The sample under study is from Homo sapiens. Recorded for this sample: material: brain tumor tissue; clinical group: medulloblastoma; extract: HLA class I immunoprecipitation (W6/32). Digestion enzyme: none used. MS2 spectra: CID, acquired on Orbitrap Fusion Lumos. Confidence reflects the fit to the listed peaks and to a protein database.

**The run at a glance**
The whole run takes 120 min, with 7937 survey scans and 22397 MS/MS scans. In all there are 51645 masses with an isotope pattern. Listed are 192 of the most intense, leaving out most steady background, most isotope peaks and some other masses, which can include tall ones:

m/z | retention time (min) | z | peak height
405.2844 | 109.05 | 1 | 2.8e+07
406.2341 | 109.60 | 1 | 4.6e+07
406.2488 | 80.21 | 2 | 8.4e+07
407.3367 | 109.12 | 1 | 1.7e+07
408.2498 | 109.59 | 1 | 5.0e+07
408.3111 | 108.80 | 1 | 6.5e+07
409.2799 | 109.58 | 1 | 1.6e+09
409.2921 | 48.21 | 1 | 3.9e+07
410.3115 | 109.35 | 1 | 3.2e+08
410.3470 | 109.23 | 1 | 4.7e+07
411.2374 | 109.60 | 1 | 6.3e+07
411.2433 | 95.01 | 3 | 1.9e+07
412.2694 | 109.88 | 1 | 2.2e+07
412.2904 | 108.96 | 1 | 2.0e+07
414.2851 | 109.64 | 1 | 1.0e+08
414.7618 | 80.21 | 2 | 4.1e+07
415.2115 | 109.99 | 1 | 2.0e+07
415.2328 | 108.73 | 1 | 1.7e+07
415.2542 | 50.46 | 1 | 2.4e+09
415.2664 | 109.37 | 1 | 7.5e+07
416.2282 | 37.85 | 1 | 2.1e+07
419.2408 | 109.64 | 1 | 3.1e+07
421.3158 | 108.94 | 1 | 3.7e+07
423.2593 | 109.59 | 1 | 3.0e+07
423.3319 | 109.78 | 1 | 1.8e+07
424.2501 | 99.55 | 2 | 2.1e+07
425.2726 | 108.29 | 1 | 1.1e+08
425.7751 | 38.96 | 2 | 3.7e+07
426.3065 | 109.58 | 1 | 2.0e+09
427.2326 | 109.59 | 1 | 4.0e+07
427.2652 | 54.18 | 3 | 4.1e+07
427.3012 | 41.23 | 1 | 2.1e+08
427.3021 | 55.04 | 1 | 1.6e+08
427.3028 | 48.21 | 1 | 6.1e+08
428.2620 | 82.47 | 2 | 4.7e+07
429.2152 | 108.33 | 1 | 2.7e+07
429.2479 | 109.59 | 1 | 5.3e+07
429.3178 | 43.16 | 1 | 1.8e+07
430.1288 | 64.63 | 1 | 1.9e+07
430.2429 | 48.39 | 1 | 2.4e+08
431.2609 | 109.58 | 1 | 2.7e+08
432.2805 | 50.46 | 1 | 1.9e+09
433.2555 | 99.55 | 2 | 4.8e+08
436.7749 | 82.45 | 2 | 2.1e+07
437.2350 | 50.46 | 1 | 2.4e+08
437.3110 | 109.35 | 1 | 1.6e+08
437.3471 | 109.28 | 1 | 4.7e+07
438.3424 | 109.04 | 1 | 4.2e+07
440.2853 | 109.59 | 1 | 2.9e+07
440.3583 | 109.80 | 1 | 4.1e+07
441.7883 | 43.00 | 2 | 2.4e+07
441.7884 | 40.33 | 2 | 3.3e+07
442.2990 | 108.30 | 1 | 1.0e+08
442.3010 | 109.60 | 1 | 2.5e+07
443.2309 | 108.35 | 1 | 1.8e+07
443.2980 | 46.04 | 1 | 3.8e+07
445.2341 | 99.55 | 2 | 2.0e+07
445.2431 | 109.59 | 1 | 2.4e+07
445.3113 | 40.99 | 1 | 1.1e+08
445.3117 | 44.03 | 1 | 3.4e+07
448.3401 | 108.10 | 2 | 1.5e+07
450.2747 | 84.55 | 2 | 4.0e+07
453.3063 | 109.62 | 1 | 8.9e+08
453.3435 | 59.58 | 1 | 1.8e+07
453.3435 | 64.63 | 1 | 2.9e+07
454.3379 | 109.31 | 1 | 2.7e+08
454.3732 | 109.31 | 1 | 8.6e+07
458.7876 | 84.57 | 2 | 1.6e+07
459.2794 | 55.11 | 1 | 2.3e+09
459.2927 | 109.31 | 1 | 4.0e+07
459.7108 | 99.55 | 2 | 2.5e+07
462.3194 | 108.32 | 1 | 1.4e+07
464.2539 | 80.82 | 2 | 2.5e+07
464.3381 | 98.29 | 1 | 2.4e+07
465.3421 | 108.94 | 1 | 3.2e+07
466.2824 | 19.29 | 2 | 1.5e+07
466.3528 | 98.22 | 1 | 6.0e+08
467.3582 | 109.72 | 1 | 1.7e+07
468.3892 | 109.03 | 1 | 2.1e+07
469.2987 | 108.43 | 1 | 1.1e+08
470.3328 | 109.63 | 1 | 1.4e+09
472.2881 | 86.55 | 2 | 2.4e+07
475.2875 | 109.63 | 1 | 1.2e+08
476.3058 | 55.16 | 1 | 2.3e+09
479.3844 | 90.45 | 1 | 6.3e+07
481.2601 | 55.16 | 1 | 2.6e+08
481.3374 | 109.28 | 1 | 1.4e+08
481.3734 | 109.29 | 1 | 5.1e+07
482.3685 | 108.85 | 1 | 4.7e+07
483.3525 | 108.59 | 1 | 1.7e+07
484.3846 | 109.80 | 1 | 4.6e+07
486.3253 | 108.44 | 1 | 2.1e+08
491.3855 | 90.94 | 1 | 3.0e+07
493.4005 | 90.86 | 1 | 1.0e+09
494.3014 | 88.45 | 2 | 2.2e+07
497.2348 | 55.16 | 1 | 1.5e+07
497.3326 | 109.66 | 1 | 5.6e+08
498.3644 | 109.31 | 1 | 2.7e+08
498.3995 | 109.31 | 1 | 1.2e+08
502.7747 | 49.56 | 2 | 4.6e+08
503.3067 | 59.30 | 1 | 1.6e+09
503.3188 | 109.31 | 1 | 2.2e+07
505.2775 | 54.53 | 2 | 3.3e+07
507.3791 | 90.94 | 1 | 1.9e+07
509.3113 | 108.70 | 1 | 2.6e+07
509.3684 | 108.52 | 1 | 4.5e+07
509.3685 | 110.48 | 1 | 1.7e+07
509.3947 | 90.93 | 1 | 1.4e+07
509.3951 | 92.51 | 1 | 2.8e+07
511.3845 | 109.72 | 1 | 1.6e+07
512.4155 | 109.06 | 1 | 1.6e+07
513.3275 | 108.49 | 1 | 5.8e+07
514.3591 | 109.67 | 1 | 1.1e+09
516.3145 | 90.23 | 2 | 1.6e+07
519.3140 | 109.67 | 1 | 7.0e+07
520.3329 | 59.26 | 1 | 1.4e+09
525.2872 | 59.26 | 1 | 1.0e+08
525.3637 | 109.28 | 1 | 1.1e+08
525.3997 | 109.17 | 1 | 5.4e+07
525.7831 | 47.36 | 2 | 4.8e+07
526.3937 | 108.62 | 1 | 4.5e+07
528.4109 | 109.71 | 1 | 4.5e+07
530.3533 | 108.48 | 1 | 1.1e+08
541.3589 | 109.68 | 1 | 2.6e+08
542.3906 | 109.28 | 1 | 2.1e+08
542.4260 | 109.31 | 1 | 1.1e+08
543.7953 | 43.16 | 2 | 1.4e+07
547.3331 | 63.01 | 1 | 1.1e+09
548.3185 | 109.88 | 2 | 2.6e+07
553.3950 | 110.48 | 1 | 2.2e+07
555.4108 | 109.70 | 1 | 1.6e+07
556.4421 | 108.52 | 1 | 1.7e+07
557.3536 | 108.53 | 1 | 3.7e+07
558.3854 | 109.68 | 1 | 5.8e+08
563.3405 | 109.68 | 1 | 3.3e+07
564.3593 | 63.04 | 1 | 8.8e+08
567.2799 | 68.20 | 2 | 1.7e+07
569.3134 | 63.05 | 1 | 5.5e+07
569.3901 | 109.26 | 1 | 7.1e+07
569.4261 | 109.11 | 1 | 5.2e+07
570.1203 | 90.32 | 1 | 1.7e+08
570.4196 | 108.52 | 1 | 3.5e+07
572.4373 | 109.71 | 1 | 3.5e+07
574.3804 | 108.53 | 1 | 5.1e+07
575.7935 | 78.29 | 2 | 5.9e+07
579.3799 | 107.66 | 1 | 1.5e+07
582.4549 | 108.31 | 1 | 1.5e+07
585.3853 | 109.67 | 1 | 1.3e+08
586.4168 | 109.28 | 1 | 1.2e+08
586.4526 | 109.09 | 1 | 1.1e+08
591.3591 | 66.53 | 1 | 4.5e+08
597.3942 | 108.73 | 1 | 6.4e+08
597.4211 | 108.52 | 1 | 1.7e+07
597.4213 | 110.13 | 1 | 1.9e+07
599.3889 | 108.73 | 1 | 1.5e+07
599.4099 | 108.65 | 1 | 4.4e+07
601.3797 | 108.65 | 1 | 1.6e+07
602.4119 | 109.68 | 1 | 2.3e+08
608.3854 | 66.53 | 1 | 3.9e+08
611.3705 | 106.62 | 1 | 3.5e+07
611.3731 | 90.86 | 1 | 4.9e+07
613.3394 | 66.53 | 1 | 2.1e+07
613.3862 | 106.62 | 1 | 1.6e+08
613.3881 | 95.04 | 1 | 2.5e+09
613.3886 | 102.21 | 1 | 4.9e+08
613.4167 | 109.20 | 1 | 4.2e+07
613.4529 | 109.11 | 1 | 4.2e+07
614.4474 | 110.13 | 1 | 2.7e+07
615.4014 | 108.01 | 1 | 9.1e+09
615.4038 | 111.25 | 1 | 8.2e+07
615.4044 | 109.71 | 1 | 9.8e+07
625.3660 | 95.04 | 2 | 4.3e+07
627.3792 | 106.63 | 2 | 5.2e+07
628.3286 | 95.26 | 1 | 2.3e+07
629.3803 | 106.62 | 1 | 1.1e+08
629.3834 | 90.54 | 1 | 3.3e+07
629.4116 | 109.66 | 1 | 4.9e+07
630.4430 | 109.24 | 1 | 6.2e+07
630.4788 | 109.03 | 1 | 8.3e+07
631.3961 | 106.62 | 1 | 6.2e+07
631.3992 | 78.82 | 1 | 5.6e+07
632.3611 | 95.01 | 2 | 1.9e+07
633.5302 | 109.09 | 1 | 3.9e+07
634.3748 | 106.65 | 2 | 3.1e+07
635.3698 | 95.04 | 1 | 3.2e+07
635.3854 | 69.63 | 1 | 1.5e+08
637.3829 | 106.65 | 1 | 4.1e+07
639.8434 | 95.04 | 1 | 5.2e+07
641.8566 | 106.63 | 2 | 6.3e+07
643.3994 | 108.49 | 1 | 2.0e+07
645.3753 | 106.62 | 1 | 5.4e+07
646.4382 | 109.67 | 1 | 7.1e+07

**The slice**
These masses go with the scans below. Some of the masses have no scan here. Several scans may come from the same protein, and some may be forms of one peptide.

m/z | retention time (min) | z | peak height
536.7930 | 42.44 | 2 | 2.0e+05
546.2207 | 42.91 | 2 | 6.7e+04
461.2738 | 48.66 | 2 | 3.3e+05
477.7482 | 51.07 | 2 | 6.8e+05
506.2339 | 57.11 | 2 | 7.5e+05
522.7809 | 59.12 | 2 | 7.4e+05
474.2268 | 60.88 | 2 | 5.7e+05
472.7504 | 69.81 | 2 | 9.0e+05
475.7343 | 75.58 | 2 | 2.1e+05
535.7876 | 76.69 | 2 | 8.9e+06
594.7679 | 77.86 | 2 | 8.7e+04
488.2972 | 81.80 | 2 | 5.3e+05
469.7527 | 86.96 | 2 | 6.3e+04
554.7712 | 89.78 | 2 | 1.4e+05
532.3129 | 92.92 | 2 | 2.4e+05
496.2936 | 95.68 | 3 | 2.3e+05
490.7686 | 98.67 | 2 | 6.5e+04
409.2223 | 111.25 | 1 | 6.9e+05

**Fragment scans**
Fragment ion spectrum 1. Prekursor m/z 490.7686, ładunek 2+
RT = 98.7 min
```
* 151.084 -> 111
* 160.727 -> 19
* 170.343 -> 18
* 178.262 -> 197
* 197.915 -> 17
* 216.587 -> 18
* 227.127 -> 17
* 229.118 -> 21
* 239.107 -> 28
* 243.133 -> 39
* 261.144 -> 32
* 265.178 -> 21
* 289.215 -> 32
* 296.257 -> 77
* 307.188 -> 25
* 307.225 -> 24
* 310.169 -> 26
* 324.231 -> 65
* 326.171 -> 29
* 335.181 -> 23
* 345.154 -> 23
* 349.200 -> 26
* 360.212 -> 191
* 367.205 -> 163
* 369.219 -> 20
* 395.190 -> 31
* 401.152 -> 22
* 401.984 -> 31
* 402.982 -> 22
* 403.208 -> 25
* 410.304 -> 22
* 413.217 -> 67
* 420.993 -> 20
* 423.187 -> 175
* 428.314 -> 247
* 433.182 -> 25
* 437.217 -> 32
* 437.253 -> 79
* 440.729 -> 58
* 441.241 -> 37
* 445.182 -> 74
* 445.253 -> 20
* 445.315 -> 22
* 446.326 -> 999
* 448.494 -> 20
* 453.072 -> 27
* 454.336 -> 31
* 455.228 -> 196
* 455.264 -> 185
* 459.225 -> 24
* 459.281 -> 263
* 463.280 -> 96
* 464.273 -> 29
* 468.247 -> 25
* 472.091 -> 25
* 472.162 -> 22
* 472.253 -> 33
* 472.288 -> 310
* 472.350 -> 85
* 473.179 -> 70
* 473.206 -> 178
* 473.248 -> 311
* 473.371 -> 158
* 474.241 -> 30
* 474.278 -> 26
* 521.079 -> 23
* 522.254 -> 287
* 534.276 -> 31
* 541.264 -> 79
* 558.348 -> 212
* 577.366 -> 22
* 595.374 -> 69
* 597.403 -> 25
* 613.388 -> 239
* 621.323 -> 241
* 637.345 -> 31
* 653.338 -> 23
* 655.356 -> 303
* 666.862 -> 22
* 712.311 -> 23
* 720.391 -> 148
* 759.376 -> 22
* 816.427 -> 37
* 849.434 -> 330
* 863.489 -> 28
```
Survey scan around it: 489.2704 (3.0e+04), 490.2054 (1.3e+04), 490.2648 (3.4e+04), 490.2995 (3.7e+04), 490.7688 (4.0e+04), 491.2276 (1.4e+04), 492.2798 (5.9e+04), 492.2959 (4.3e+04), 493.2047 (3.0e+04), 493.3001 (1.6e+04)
Peak annotations: 243.133 is y2-18, 261.144 is y2, 360.212 is y3, 395.190 is a4, 423.187 is b4, 459.281 is y4, 522.254 is b5, 558.348 is y5, 621.323 is b6, 720.391 is b7, 849.434 is b8
Suggested sequence: [-17.0265]-QPDVVVVEL - confident
From: TraB domain-containing protein (TRABD, Q9H4I3)

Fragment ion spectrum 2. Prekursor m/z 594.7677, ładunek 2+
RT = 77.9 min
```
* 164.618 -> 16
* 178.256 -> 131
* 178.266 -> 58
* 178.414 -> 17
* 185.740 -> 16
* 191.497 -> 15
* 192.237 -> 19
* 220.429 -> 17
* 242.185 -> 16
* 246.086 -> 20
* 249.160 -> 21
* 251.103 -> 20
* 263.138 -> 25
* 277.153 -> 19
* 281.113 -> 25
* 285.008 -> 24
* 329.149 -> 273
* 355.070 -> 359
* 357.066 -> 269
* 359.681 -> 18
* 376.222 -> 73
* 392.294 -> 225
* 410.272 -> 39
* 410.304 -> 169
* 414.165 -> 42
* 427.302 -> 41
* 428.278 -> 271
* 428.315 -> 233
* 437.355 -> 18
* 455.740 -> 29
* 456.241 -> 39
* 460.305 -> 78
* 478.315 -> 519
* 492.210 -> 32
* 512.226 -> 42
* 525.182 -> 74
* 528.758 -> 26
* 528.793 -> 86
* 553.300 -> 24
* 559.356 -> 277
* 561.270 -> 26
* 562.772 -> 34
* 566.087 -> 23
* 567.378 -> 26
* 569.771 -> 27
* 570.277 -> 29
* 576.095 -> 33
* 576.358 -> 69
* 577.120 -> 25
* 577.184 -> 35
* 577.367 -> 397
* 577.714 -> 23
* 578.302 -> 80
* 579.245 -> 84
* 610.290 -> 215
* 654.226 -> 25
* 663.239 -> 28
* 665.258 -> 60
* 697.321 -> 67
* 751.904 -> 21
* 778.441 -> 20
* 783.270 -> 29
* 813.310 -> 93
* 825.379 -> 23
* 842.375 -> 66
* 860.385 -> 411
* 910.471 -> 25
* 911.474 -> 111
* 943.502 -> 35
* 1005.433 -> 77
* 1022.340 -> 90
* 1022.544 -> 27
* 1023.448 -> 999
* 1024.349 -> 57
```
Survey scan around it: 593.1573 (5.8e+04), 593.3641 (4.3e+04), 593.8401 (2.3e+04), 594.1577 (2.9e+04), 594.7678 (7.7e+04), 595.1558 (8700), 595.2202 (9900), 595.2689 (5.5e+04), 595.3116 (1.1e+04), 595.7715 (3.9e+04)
Peak annotations: 263.138 is b2, 329.149 is y2, 376.222 is b3, 414.165 is int(SYY), 492.210 is y3, 579.245 is y4, 610.290 is b5, 697.321 is b6, 813.310 is y6, 842.375 is b7-18, 860.385 is b7, 1005.433 is b8-18, 1023.448 is b8
Suggested sequence: VYLSM[+15.9949]SYYF - confident
From: Ferritin heavy chain (FTH1, P02794)

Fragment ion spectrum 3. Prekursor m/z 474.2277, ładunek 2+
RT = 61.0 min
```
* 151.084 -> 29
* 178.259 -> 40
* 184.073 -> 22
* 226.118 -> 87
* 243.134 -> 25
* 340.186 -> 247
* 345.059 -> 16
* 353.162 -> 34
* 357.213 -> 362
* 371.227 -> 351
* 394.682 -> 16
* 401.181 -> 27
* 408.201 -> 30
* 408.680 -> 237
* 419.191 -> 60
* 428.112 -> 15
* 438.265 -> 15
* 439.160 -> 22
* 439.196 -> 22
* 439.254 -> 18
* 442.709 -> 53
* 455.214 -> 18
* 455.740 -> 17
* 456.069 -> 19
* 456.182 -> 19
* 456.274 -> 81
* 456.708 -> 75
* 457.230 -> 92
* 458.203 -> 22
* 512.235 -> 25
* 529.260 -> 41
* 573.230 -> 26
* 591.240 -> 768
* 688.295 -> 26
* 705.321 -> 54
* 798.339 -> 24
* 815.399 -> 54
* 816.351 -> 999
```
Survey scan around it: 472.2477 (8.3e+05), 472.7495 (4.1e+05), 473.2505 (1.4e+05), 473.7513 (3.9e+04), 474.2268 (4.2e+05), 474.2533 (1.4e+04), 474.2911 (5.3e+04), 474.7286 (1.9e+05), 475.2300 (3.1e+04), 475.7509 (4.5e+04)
Peak annotations: 226.118 is int(PQ), 243.134 is y2-17, 340.186 is y3-17, 357.213 is y3, 401.181 is b4-18, 419.191 is b4, 455.214 is y4-17, 458.203 is b5-18, 512.235 is y5-17, 529.260 is y5, 573.230 is b6-18, 591.240 is b6, 688.295 is b7, 798.339 is b8-18, 816.351 is b8
Suggested sequence: SPSFGDPQL - confident
From: Supervillin (SVIL, O95425)

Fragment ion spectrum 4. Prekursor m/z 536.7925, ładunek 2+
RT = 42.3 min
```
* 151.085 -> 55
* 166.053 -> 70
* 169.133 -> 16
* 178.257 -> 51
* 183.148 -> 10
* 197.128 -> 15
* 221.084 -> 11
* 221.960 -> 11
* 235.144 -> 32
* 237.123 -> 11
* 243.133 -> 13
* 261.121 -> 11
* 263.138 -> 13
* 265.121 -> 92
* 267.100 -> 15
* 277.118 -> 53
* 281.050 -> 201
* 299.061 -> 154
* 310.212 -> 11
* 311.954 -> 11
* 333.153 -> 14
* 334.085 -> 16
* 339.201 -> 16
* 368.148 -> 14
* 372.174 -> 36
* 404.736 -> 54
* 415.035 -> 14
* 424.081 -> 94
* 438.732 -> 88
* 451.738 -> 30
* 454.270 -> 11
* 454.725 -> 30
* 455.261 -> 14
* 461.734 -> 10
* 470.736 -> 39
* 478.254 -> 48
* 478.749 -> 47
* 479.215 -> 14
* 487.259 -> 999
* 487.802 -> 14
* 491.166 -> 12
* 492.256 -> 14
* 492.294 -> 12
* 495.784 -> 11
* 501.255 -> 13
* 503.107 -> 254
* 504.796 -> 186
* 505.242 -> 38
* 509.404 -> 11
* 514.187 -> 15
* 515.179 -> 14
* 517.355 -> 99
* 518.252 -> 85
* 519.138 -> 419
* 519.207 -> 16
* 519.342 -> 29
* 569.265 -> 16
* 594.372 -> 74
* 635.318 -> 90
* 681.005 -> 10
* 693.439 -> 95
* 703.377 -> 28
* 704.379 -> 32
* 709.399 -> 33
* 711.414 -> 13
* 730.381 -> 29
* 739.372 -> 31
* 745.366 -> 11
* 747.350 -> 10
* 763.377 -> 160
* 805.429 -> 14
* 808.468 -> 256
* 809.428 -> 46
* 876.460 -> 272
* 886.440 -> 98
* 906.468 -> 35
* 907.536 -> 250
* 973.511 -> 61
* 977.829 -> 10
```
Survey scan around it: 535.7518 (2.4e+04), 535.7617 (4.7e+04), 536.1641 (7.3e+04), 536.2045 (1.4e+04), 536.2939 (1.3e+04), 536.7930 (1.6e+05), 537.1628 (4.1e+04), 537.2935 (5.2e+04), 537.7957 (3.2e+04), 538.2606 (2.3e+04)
Peak annotations: 166.053 is y1, 169.133 is a2, 197.128 is b2, 265.121 is y2, 310.212 is b3, 339.201 is int(PLQ), 404.736 is b7^2, 438.732 is y7^2, 454.270 is b8^2, 455.261 is y8-64^2, 478.254 is y8-18^2, 478.749 is y8-17^2, 479.215 is y4, 487.259 is y8^2, 504.796 is precursor-64^2, 594.372 is b5, 635.318 is y5, 693.439 is b6, 709.399 is int(PLQRVD), 745.366 is y6-18, 763.377 is y6, 808.468 is b7, 876.460 is y7, 907.536 is b8, 973.511 is y8
Suggested sequence: VPLQRVDVM[+15.9949] - confident
From: Stabilin-1 (STAB1, Q9NY15)

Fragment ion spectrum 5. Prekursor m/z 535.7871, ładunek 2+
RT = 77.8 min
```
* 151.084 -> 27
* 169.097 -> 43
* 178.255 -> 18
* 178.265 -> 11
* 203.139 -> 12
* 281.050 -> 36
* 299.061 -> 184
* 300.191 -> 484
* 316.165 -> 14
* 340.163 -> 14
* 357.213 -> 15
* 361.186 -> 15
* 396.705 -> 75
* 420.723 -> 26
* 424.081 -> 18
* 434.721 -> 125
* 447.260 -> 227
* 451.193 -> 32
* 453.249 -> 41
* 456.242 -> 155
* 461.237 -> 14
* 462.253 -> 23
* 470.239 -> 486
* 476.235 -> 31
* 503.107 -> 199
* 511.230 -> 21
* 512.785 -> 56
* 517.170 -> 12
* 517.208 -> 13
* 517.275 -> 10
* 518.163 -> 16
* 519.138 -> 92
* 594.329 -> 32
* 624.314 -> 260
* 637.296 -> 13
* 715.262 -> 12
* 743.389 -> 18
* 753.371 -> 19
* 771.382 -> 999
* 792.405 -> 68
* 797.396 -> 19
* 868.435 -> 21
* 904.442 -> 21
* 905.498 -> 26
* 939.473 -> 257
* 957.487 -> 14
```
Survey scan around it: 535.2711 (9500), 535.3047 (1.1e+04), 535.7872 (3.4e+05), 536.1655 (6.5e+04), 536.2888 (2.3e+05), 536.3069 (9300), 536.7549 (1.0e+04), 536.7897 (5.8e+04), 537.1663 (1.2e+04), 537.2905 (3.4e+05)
Peak annotations: 169.097 is int(PA), 203.139 is y2, 300.191 is y3, 316.165 is int(FPA), 434.721 is b7^2, 447.260 is y4, 453.249 is y8-18^2, 461.237 is b8-18^2, 462.253 is y8^2, 470.239 is b8^2, 511.230 is b4, 624.314 is b5, 743.389 is a6, 753.371 is b6-18, 771.382 is b6, 868.435 is b7, 939.473 is b8
Suggested sequence: FPEHIFPAL - confident
From: Actin-related protein 2 (ACTR2, P61160)

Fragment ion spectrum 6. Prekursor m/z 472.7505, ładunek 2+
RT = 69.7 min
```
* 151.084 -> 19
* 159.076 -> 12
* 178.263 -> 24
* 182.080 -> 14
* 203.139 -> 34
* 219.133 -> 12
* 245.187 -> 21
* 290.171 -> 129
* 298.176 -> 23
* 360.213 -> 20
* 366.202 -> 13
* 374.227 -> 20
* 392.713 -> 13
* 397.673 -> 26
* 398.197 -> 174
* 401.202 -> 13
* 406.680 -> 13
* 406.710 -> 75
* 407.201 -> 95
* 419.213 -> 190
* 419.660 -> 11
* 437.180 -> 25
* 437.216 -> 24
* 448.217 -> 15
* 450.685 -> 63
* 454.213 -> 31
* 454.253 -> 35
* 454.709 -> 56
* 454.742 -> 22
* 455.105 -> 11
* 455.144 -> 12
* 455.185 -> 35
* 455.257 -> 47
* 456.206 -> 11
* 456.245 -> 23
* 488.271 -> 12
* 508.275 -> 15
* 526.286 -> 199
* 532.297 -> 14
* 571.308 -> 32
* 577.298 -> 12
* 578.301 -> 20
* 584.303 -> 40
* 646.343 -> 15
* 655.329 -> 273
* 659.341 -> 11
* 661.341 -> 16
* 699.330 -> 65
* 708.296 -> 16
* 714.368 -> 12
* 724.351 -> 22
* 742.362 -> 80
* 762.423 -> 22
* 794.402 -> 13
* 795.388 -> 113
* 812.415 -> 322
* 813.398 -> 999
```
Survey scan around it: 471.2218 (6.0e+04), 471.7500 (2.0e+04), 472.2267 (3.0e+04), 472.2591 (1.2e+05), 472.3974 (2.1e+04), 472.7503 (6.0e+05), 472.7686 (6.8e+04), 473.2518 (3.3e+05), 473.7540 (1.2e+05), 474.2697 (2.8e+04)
Peak annotations: 159.076 is int(SA), 203.139 is y2, 290.171 is y3, 401.202 is y4-18, 419.213 is y4, 508.275 is b5-18, 526.286 is b5, 532.297 is y5, 655.329 is b6, 661.341 is y6, 714.368 is a7, 724.351 is b7-18, 742.362 is b7, 795.388 is b8-18, 813.398 is b8
Suggested sequence: PVSELESAL - possible; else PVSELESAI - possible
Leucine and isoleucine cannot be told apart here.
From: Thiosulfate:glutathione sulfurtransferase (TSTD1, Q8NFU3) (or a close relative)

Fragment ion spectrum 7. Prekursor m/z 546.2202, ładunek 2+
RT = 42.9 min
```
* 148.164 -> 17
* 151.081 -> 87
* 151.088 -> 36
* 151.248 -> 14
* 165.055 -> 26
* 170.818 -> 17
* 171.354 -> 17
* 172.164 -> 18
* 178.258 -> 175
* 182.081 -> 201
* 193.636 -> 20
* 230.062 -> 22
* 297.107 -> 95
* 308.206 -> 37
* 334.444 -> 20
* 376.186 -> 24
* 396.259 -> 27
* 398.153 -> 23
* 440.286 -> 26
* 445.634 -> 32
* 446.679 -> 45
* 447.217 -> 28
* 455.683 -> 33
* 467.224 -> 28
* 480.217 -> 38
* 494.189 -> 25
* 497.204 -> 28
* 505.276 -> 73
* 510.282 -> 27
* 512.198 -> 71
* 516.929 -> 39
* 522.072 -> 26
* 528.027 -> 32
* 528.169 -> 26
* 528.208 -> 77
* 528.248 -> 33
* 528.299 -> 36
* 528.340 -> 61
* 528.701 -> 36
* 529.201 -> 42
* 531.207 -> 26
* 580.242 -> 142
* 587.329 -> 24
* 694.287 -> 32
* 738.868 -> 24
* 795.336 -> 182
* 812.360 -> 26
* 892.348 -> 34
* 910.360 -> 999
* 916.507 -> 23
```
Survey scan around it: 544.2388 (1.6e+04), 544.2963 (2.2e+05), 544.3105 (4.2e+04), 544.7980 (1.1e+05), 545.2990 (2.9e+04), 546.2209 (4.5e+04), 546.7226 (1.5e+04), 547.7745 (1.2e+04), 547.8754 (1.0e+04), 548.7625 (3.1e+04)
Peak annotations: 182.081 is y1, 297.107 is y2, 398.153 is y3, 494.189 is y4-18, 512.198 is y4, 580.242 is b5, 694.287 is b6, 795.336 is b7, 892.348 is b8-18, 910.360 is b8
Suggested sequence: M[+15.9949]PTAYNTDY - confident
From: Myocyte-specific enhancer factor 2A (MEF2A, Q02078) (or a close relative)

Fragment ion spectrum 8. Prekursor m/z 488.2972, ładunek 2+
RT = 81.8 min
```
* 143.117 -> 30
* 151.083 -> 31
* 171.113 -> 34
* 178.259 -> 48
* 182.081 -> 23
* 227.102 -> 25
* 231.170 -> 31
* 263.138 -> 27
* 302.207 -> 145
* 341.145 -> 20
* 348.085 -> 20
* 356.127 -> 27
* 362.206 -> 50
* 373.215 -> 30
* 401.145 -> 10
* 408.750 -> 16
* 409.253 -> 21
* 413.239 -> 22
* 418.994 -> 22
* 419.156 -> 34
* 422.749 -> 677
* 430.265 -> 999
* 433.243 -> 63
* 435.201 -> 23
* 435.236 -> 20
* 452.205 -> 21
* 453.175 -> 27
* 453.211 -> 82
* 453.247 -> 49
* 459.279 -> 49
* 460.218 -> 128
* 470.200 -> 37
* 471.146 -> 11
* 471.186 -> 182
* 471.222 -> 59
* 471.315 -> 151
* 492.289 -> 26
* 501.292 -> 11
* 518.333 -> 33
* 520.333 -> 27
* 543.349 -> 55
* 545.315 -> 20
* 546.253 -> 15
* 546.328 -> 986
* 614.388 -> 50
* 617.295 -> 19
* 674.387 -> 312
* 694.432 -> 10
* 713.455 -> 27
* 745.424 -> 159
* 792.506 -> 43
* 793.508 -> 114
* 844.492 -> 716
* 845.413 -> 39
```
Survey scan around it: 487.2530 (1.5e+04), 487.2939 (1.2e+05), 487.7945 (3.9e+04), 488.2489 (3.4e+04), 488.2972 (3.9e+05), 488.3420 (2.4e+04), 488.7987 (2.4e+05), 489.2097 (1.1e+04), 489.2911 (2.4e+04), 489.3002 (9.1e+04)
Peak annotations: 143.117 is int(VA-28), 171.113 is int(VA), 231.170 is y2, 263.138 is b2, 302.207 is y3, 362.206 is b3, 413.239 is y4-17, 430.265 is y4, 433.243 is b4, 518.333 is a5, 543.349 is y5, 546.328 is b5, 614.388 is y6, 674.387 is b6, 713.455 is y7, 745.424 is b7, 844.492 is b8
Suggested sequence: VYVAIQAVL - confident
From: Actin-related protein 2 (ACTR2, P61160)

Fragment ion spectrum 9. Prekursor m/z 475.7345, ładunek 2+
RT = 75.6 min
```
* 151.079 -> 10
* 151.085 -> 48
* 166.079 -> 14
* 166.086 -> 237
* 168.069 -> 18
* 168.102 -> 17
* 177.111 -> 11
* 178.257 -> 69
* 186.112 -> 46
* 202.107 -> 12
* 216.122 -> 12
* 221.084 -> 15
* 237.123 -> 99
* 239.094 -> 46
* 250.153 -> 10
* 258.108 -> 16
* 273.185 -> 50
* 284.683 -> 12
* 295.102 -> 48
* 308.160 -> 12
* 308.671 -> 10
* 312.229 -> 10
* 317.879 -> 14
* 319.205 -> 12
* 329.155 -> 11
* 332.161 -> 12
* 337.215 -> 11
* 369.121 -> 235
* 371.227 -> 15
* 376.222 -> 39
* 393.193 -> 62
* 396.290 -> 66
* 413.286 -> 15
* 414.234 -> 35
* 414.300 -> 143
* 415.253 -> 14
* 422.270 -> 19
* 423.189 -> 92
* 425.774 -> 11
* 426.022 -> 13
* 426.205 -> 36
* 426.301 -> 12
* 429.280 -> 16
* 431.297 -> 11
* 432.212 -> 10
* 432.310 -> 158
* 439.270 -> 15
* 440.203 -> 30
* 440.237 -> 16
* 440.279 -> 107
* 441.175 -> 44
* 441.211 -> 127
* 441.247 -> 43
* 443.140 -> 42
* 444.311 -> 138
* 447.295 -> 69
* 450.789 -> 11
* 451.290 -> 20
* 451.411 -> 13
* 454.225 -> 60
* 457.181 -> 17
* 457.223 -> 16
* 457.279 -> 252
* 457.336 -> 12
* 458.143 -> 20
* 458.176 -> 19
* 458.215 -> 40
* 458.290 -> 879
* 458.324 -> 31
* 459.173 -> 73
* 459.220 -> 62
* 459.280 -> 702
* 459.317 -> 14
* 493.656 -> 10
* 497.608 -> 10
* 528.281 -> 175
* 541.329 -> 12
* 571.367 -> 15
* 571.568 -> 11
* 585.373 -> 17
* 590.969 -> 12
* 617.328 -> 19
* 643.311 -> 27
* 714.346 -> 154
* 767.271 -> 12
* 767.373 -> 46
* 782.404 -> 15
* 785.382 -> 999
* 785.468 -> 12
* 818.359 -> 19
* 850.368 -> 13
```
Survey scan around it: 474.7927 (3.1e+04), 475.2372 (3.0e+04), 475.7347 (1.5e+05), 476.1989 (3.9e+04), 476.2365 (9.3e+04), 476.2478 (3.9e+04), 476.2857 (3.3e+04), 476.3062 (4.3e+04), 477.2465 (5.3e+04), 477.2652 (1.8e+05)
Peak annotations: 166.086 is y1, 237.123 is y2, 258.108 is int(DAA), 308.160 is y3, 332.161 is b3, 423.189 is y4, 528.281 is b5, 643.311 is b6, 714.346 is b7, 767.373 is b8-18, 785.382 is b8
Suggested sequence: FPSPVDAAF - confident
From: Hemopexin (HPX, P02790)

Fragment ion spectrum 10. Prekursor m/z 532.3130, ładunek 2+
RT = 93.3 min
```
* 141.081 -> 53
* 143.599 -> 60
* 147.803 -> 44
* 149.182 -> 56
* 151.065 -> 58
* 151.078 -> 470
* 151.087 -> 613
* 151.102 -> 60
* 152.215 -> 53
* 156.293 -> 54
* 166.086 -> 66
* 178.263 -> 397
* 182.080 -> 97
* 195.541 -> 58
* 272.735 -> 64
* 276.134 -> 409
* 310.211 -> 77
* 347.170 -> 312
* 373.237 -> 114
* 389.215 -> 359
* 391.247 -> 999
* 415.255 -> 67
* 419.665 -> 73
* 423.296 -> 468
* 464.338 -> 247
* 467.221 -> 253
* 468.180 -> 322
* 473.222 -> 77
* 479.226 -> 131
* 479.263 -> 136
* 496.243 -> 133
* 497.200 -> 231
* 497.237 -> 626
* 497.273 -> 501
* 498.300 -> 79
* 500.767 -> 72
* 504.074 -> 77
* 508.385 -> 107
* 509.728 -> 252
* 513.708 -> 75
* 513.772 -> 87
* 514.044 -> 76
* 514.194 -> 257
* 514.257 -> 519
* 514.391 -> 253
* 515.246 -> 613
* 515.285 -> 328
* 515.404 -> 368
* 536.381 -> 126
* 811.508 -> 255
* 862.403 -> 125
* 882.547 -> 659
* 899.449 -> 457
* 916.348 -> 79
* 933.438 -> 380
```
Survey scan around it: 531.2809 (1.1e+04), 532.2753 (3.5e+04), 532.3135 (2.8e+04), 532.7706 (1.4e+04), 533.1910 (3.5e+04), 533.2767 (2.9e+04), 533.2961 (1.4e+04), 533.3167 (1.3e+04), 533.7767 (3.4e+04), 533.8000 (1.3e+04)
Peak annotations: 182.080 is y1, 310.211 is b3, 423.296 is b4, 508.385 is a5, 536.381 is b5, 811.508 is b7, 882.547 is b8
Suggested sequence: IPVLIFQAY - probable
From: Interferon-induced transmembrane protein 3 (IFITM3, Q01628)

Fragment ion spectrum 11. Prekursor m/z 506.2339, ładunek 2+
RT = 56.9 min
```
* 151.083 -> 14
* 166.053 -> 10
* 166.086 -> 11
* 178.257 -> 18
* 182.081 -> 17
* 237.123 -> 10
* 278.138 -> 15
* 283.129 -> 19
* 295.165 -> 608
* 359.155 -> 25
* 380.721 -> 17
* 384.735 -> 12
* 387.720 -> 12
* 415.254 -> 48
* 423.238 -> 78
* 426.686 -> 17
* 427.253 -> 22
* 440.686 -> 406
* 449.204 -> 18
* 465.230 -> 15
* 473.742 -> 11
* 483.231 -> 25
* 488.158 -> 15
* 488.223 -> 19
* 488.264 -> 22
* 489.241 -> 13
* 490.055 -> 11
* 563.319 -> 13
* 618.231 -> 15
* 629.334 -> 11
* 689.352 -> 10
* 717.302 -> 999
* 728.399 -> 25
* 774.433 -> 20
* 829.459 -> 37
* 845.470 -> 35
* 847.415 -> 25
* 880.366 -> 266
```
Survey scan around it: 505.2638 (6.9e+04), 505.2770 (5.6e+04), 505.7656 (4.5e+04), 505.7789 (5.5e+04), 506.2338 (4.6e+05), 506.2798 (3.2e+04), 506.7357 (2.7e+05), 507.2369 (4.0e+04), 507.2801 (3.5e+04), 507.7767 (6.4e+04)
Peak annotations: 295.165 is y2, 359.155 is b6^2, 440.686 is b7^2, 618.231 is b5, 717.302 is b6, 880.366 is b7
Suggested sequence: HFDM[+15.9949]AVYL - probable
From: Laminin subunit beta-2 (LAMB2, P55268) (or a close relative)

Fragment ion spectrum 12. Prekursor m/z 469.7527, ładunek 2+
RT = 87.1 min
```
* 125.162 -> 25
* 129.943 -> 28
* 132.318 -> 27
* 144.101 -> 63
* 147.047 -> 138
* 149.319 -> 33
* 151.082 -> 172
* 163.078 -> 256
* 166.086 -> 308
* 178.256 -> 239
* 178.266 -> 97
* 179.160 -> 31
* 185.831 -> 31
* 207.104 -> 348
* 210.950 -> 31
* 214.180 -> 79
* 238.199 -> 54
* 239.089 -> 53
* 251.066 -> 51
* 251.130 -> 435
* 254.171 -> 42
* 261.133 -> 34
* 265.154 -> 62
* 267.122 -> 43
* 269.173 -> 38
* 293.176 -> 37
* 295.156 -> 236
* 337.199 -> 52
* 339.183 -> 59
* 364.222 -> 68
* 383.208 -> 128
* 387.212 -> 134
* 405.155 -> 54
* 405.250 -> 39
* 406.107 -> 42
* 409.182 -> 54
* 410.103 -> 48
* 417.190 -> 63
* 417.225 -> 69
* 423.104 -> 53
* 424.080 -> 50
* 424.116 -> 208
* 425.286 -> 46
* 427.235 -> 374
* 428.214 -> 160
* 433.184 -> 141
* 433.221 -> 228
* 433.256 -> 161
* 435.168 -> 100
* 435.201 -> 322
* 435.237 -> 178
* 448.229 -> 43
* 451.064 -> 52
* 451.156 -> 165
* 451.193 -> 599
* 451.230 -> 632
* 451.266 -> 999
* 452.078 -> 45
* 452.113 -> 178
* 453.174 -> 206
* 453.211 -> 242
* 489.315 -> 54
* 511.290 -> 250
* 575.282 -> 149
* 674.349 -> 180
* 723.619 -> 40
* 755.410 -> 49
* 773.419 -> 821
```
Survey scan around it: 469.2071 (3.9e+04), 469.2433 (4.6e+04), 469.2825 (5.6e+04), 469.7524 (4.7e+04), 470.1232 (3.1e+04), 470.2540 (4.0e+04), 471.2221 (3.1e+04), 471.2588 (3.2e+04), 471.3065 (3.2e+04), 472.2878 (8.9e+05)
Peak annotations: 166.086 is y1, 265.154 is y2, 364.222 is y3, 428.214 is b5, 511.290 is y4, 575.282 is b6, 674.349 is b7, 755.410 is b8-18, 773.419 is b8
Suggested sequence: EAVGAFVVF - probable
From: Ras-related protein Rab-32 (RAB32, Q13637)

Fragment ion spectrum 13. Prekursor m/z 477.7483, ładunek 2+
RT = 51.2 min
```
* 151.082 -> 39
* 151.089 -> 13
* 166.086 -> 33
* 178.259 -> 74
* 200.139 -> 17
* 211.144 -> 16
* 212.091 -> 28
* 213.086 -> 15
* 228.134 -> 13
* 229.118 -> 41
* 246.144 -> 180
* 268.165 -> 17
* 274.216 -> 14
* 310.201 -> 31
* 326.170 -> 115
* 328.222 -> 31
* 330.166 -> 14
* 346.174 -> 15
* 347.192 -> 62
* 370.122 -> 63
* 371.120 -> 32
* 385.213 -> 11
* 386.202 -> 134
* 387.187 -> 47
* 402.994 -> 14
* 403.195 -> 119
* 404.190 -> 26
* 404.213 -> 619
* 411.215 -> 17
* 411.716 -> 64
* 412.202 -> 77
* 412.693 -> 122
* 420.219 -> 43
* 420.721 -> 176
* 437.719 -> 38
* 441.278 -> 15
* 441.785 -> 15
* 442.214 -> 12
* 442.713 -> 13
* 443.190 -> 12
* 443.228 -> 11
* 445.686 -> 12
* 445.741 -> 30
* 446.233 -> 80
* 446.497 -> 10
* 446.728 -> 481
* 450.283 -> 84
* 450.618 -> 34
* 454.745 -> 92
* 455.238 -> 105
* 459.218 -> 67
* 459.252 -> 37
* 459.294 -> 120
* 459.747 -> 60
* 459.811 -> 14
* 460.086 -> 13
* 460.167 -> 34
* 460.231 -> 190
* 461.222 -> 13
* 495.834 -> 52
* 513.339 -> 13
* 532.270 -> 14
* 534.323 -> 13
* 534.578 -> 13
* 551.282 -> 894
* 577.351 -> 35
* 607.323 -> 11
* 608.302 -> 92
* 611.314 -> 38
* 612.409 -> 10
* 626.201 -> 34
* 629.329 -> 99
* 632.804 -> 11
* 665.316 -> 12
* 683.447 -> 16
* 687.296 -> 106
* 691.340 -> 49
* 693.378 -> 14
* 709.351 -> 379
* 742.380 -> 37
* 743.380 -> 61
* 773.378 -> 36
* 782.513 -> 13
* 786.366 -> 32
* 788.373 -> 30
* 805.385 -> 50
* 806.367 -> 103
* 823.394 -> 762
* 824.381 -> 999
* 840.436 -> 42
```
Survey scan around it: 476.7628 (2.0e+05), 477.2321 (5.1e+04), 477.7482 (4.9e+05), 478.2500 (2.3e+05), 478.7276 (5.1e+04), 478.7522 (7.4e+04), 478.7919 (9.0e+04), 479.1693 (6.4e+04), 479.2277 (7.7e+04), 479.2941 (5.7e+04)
Peak annotations: 211.144 is b2, 213.086 is int(PD), 228.134 is y2-18, 229.118 is y2-17, 246.144 is y2, 326.170 is b3, 330.166 is y3-17, 347.192 is y3, 386.202 is y4-18, 387.187 is y4-17, 404.213 is y4, 532.270 is y5, 551.282 is b5, 608.302 is b6, 611.314 is y6-18, 629.329 is y6, 691.340 is b7-18, 709.351 is b7, 805.385 is b8-18, 806.367 is b8-17, 823.394 is b8, 824.381 is y8-17
Suggested sequence: IPDPQGTNL - confident
From: Prostaglandin G/H synthase 1 (PTGS1, P23219)
Likely also present: ATVAVPLVGK/2 at m/z 477.80, with 513.339 is y5, 612.409 is y6, 683.447 is y7, 782.513 is y8

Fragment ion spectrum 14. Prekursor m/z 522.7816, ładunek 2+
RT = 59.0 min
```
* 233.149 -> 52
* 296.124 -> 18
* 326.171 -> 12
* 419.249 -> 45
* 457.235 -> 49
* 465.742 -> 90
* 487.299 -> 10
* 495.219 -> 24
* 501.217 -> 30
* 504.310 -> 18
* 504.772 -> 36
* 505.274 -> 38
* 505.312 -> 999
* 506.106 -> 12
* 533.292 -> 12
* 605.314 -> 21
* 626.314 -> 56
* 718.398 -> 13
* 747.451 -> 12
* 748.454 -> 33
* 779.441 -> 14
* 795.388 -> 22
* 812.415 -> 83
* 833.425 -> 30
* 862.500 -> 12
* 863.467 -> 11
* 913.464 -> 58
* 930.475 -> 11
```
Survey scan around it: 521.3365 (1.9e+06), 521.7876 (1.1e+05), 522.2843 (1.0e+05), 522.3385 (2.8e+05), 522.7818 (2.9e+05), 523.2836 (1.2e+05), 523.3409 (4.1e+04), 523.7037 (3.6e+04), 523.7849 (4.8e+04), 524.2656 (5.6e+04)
Peak annotations: 233.149 is y2, 419.249 is y4, 533.292 is y5, 626.314 is b6, 795.388 is b8-17, 812.415 is b8, 913.464 is b9
Suggested sequence: LPETANSVTL - probable
From: Fibronectin (FN1, P02751)

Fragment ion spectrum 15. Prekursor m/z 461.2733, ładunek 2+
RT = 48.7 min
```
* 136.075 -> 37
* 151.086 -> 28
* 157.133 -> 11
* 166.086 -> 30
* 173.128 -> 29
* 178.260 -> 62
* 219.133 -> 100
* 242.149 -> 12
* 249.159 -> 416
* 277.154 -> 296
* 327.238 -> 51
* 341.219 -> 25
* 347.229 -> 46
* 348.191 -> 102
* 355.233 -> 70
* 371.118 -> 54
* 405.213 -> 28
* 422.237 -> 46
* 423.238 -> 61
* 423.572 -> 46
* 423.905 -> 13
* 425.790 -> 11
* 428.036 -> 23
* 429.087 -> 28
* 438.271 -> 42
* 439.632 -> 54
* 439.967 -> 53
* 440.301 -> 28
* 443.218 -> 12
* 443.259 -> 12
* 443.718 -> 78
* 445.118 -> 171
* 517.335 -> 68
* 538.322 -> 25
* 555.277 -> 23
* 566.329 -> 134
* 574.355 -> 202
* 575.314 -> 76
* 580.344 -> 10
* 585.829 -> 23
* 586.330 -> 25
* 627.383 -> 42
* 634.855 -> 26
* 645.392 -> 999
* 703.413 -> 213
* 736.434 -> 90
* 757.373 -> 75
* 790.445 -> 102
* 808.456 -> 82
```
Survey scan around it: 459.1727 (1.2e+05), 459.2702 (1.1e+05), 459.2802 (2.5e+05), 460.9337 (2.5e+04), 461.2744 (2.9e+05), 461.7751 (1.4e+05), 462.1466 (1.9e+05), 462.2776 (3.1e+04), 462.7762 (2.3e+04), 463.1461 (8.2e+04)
Peak annotations: 136.075 is imm. Y, 219.133 is y2, 249.159 is a2, 277.154 is b2, 347.229 is y3, 348.191 is b3, 405.213 is b4, 517.335 is y5, 574.355 is y6, 575.314 is b6, 627.383 is y7-18, 645.392 is y7, 703.413 is b7, 790.445 is b8, 808.456 is y8
Suggested sequence: IYAGGIKSI - confident
From: Solute carrier family 12 member 4 (SLC12A4, Q9UP95)

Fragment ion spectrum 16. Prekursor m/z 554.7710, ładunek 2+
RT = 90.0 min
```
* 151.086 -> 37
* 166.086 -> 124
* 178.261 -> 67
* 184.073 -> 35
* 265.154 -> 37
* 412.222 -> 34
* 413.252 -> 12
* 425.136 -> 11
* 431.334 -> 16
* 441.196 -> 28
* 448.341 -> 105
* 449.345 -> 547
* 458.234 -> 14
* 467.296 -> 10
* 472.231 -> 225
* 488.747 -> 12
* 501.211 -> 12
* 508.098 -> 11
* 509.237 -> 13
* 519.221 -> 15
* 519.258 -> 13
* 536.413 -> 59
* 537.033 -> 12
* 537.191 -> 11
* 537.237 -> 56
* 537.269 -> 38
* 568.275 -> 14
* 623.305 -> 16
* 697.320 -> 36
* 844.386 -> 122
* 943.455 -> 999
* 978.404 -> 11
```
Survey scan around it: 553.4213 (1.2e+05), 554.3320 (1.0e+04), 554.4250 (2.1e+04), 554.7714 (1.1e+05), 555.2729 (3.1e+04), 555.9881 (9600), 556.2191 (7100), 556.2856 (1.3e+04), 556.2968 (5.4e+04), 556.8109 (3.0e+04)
Peak annotations: 166.086 is y1, 265.154 is y2, 412.222 is y3, 568.275 is b5, 697.320 is b6, 844.386 is b7, 943.455 is b8
Suggested sequence: FPPPEEFVF - confident
From: Heterogeneous nuclear ribonucleoprotein U-like protein 2 (HNRNPUL2, Q1KMD3)

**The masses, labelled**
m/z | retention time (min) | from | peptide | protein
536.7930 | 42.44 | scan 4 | VPLQRVDVM[+15.9949] | STAB1
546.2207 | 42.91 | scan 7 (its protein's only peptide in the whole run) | M[+15.9949]PTAYNTDY | MEF2A (or a close relative) (rests on one peptide)
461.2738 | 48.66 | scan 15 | IYAGGIKSI | SLC12A4
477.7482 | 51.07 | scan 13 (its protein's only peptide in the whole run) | IPDPQGTNL | PTGS1 (rests on one peptide)
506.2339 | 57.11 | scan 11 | HFDM[+15.9949]AVYL | LAMB2 (or a close relative)
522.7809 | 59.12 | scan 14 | LPETANSVTL | FN1
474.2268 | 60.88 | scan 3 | SPSFGDPQL | SVIL
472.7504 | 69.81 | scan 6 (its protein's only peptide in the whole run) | PVSELESAL (I or L uncertain) | TSTD1 (or a close relative) (rests on one peptide)
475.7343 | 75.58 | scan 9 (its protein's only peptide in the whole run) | FPSPVDAAF | HPX (rests on one peptide)
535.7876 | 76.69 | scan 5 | FPEHIFPAL | ACTR2
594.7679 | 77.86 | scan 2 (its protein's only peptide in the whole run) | VYLSM[+15.9949]SYYF | FTH1 (rests on one peptide)
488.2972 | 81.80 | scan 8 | VYVAIQAVL | ACTR2
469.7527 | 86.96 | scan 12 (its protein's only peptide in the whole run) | EAVGAFVVF | RAB32 (rests on one peptide)
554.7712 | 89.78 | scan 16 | FPPPEEFVF | HNRNPUL2
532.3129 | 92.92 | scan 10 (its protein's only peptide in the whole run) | IPVLIFQAY | IFITM3 (rests on one peptide)
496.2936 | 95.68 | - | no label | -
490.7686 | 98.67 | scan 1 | [-17.0265]-QPDVVVVEL | TRABD
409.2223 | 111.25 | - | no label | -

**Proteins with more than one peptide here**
- Scans 5 and 8: 2 peptides of Actin-related protein 2 (ACTR2, P61160). These scans cover residues 27-35 and 136-144 of its 394 residues.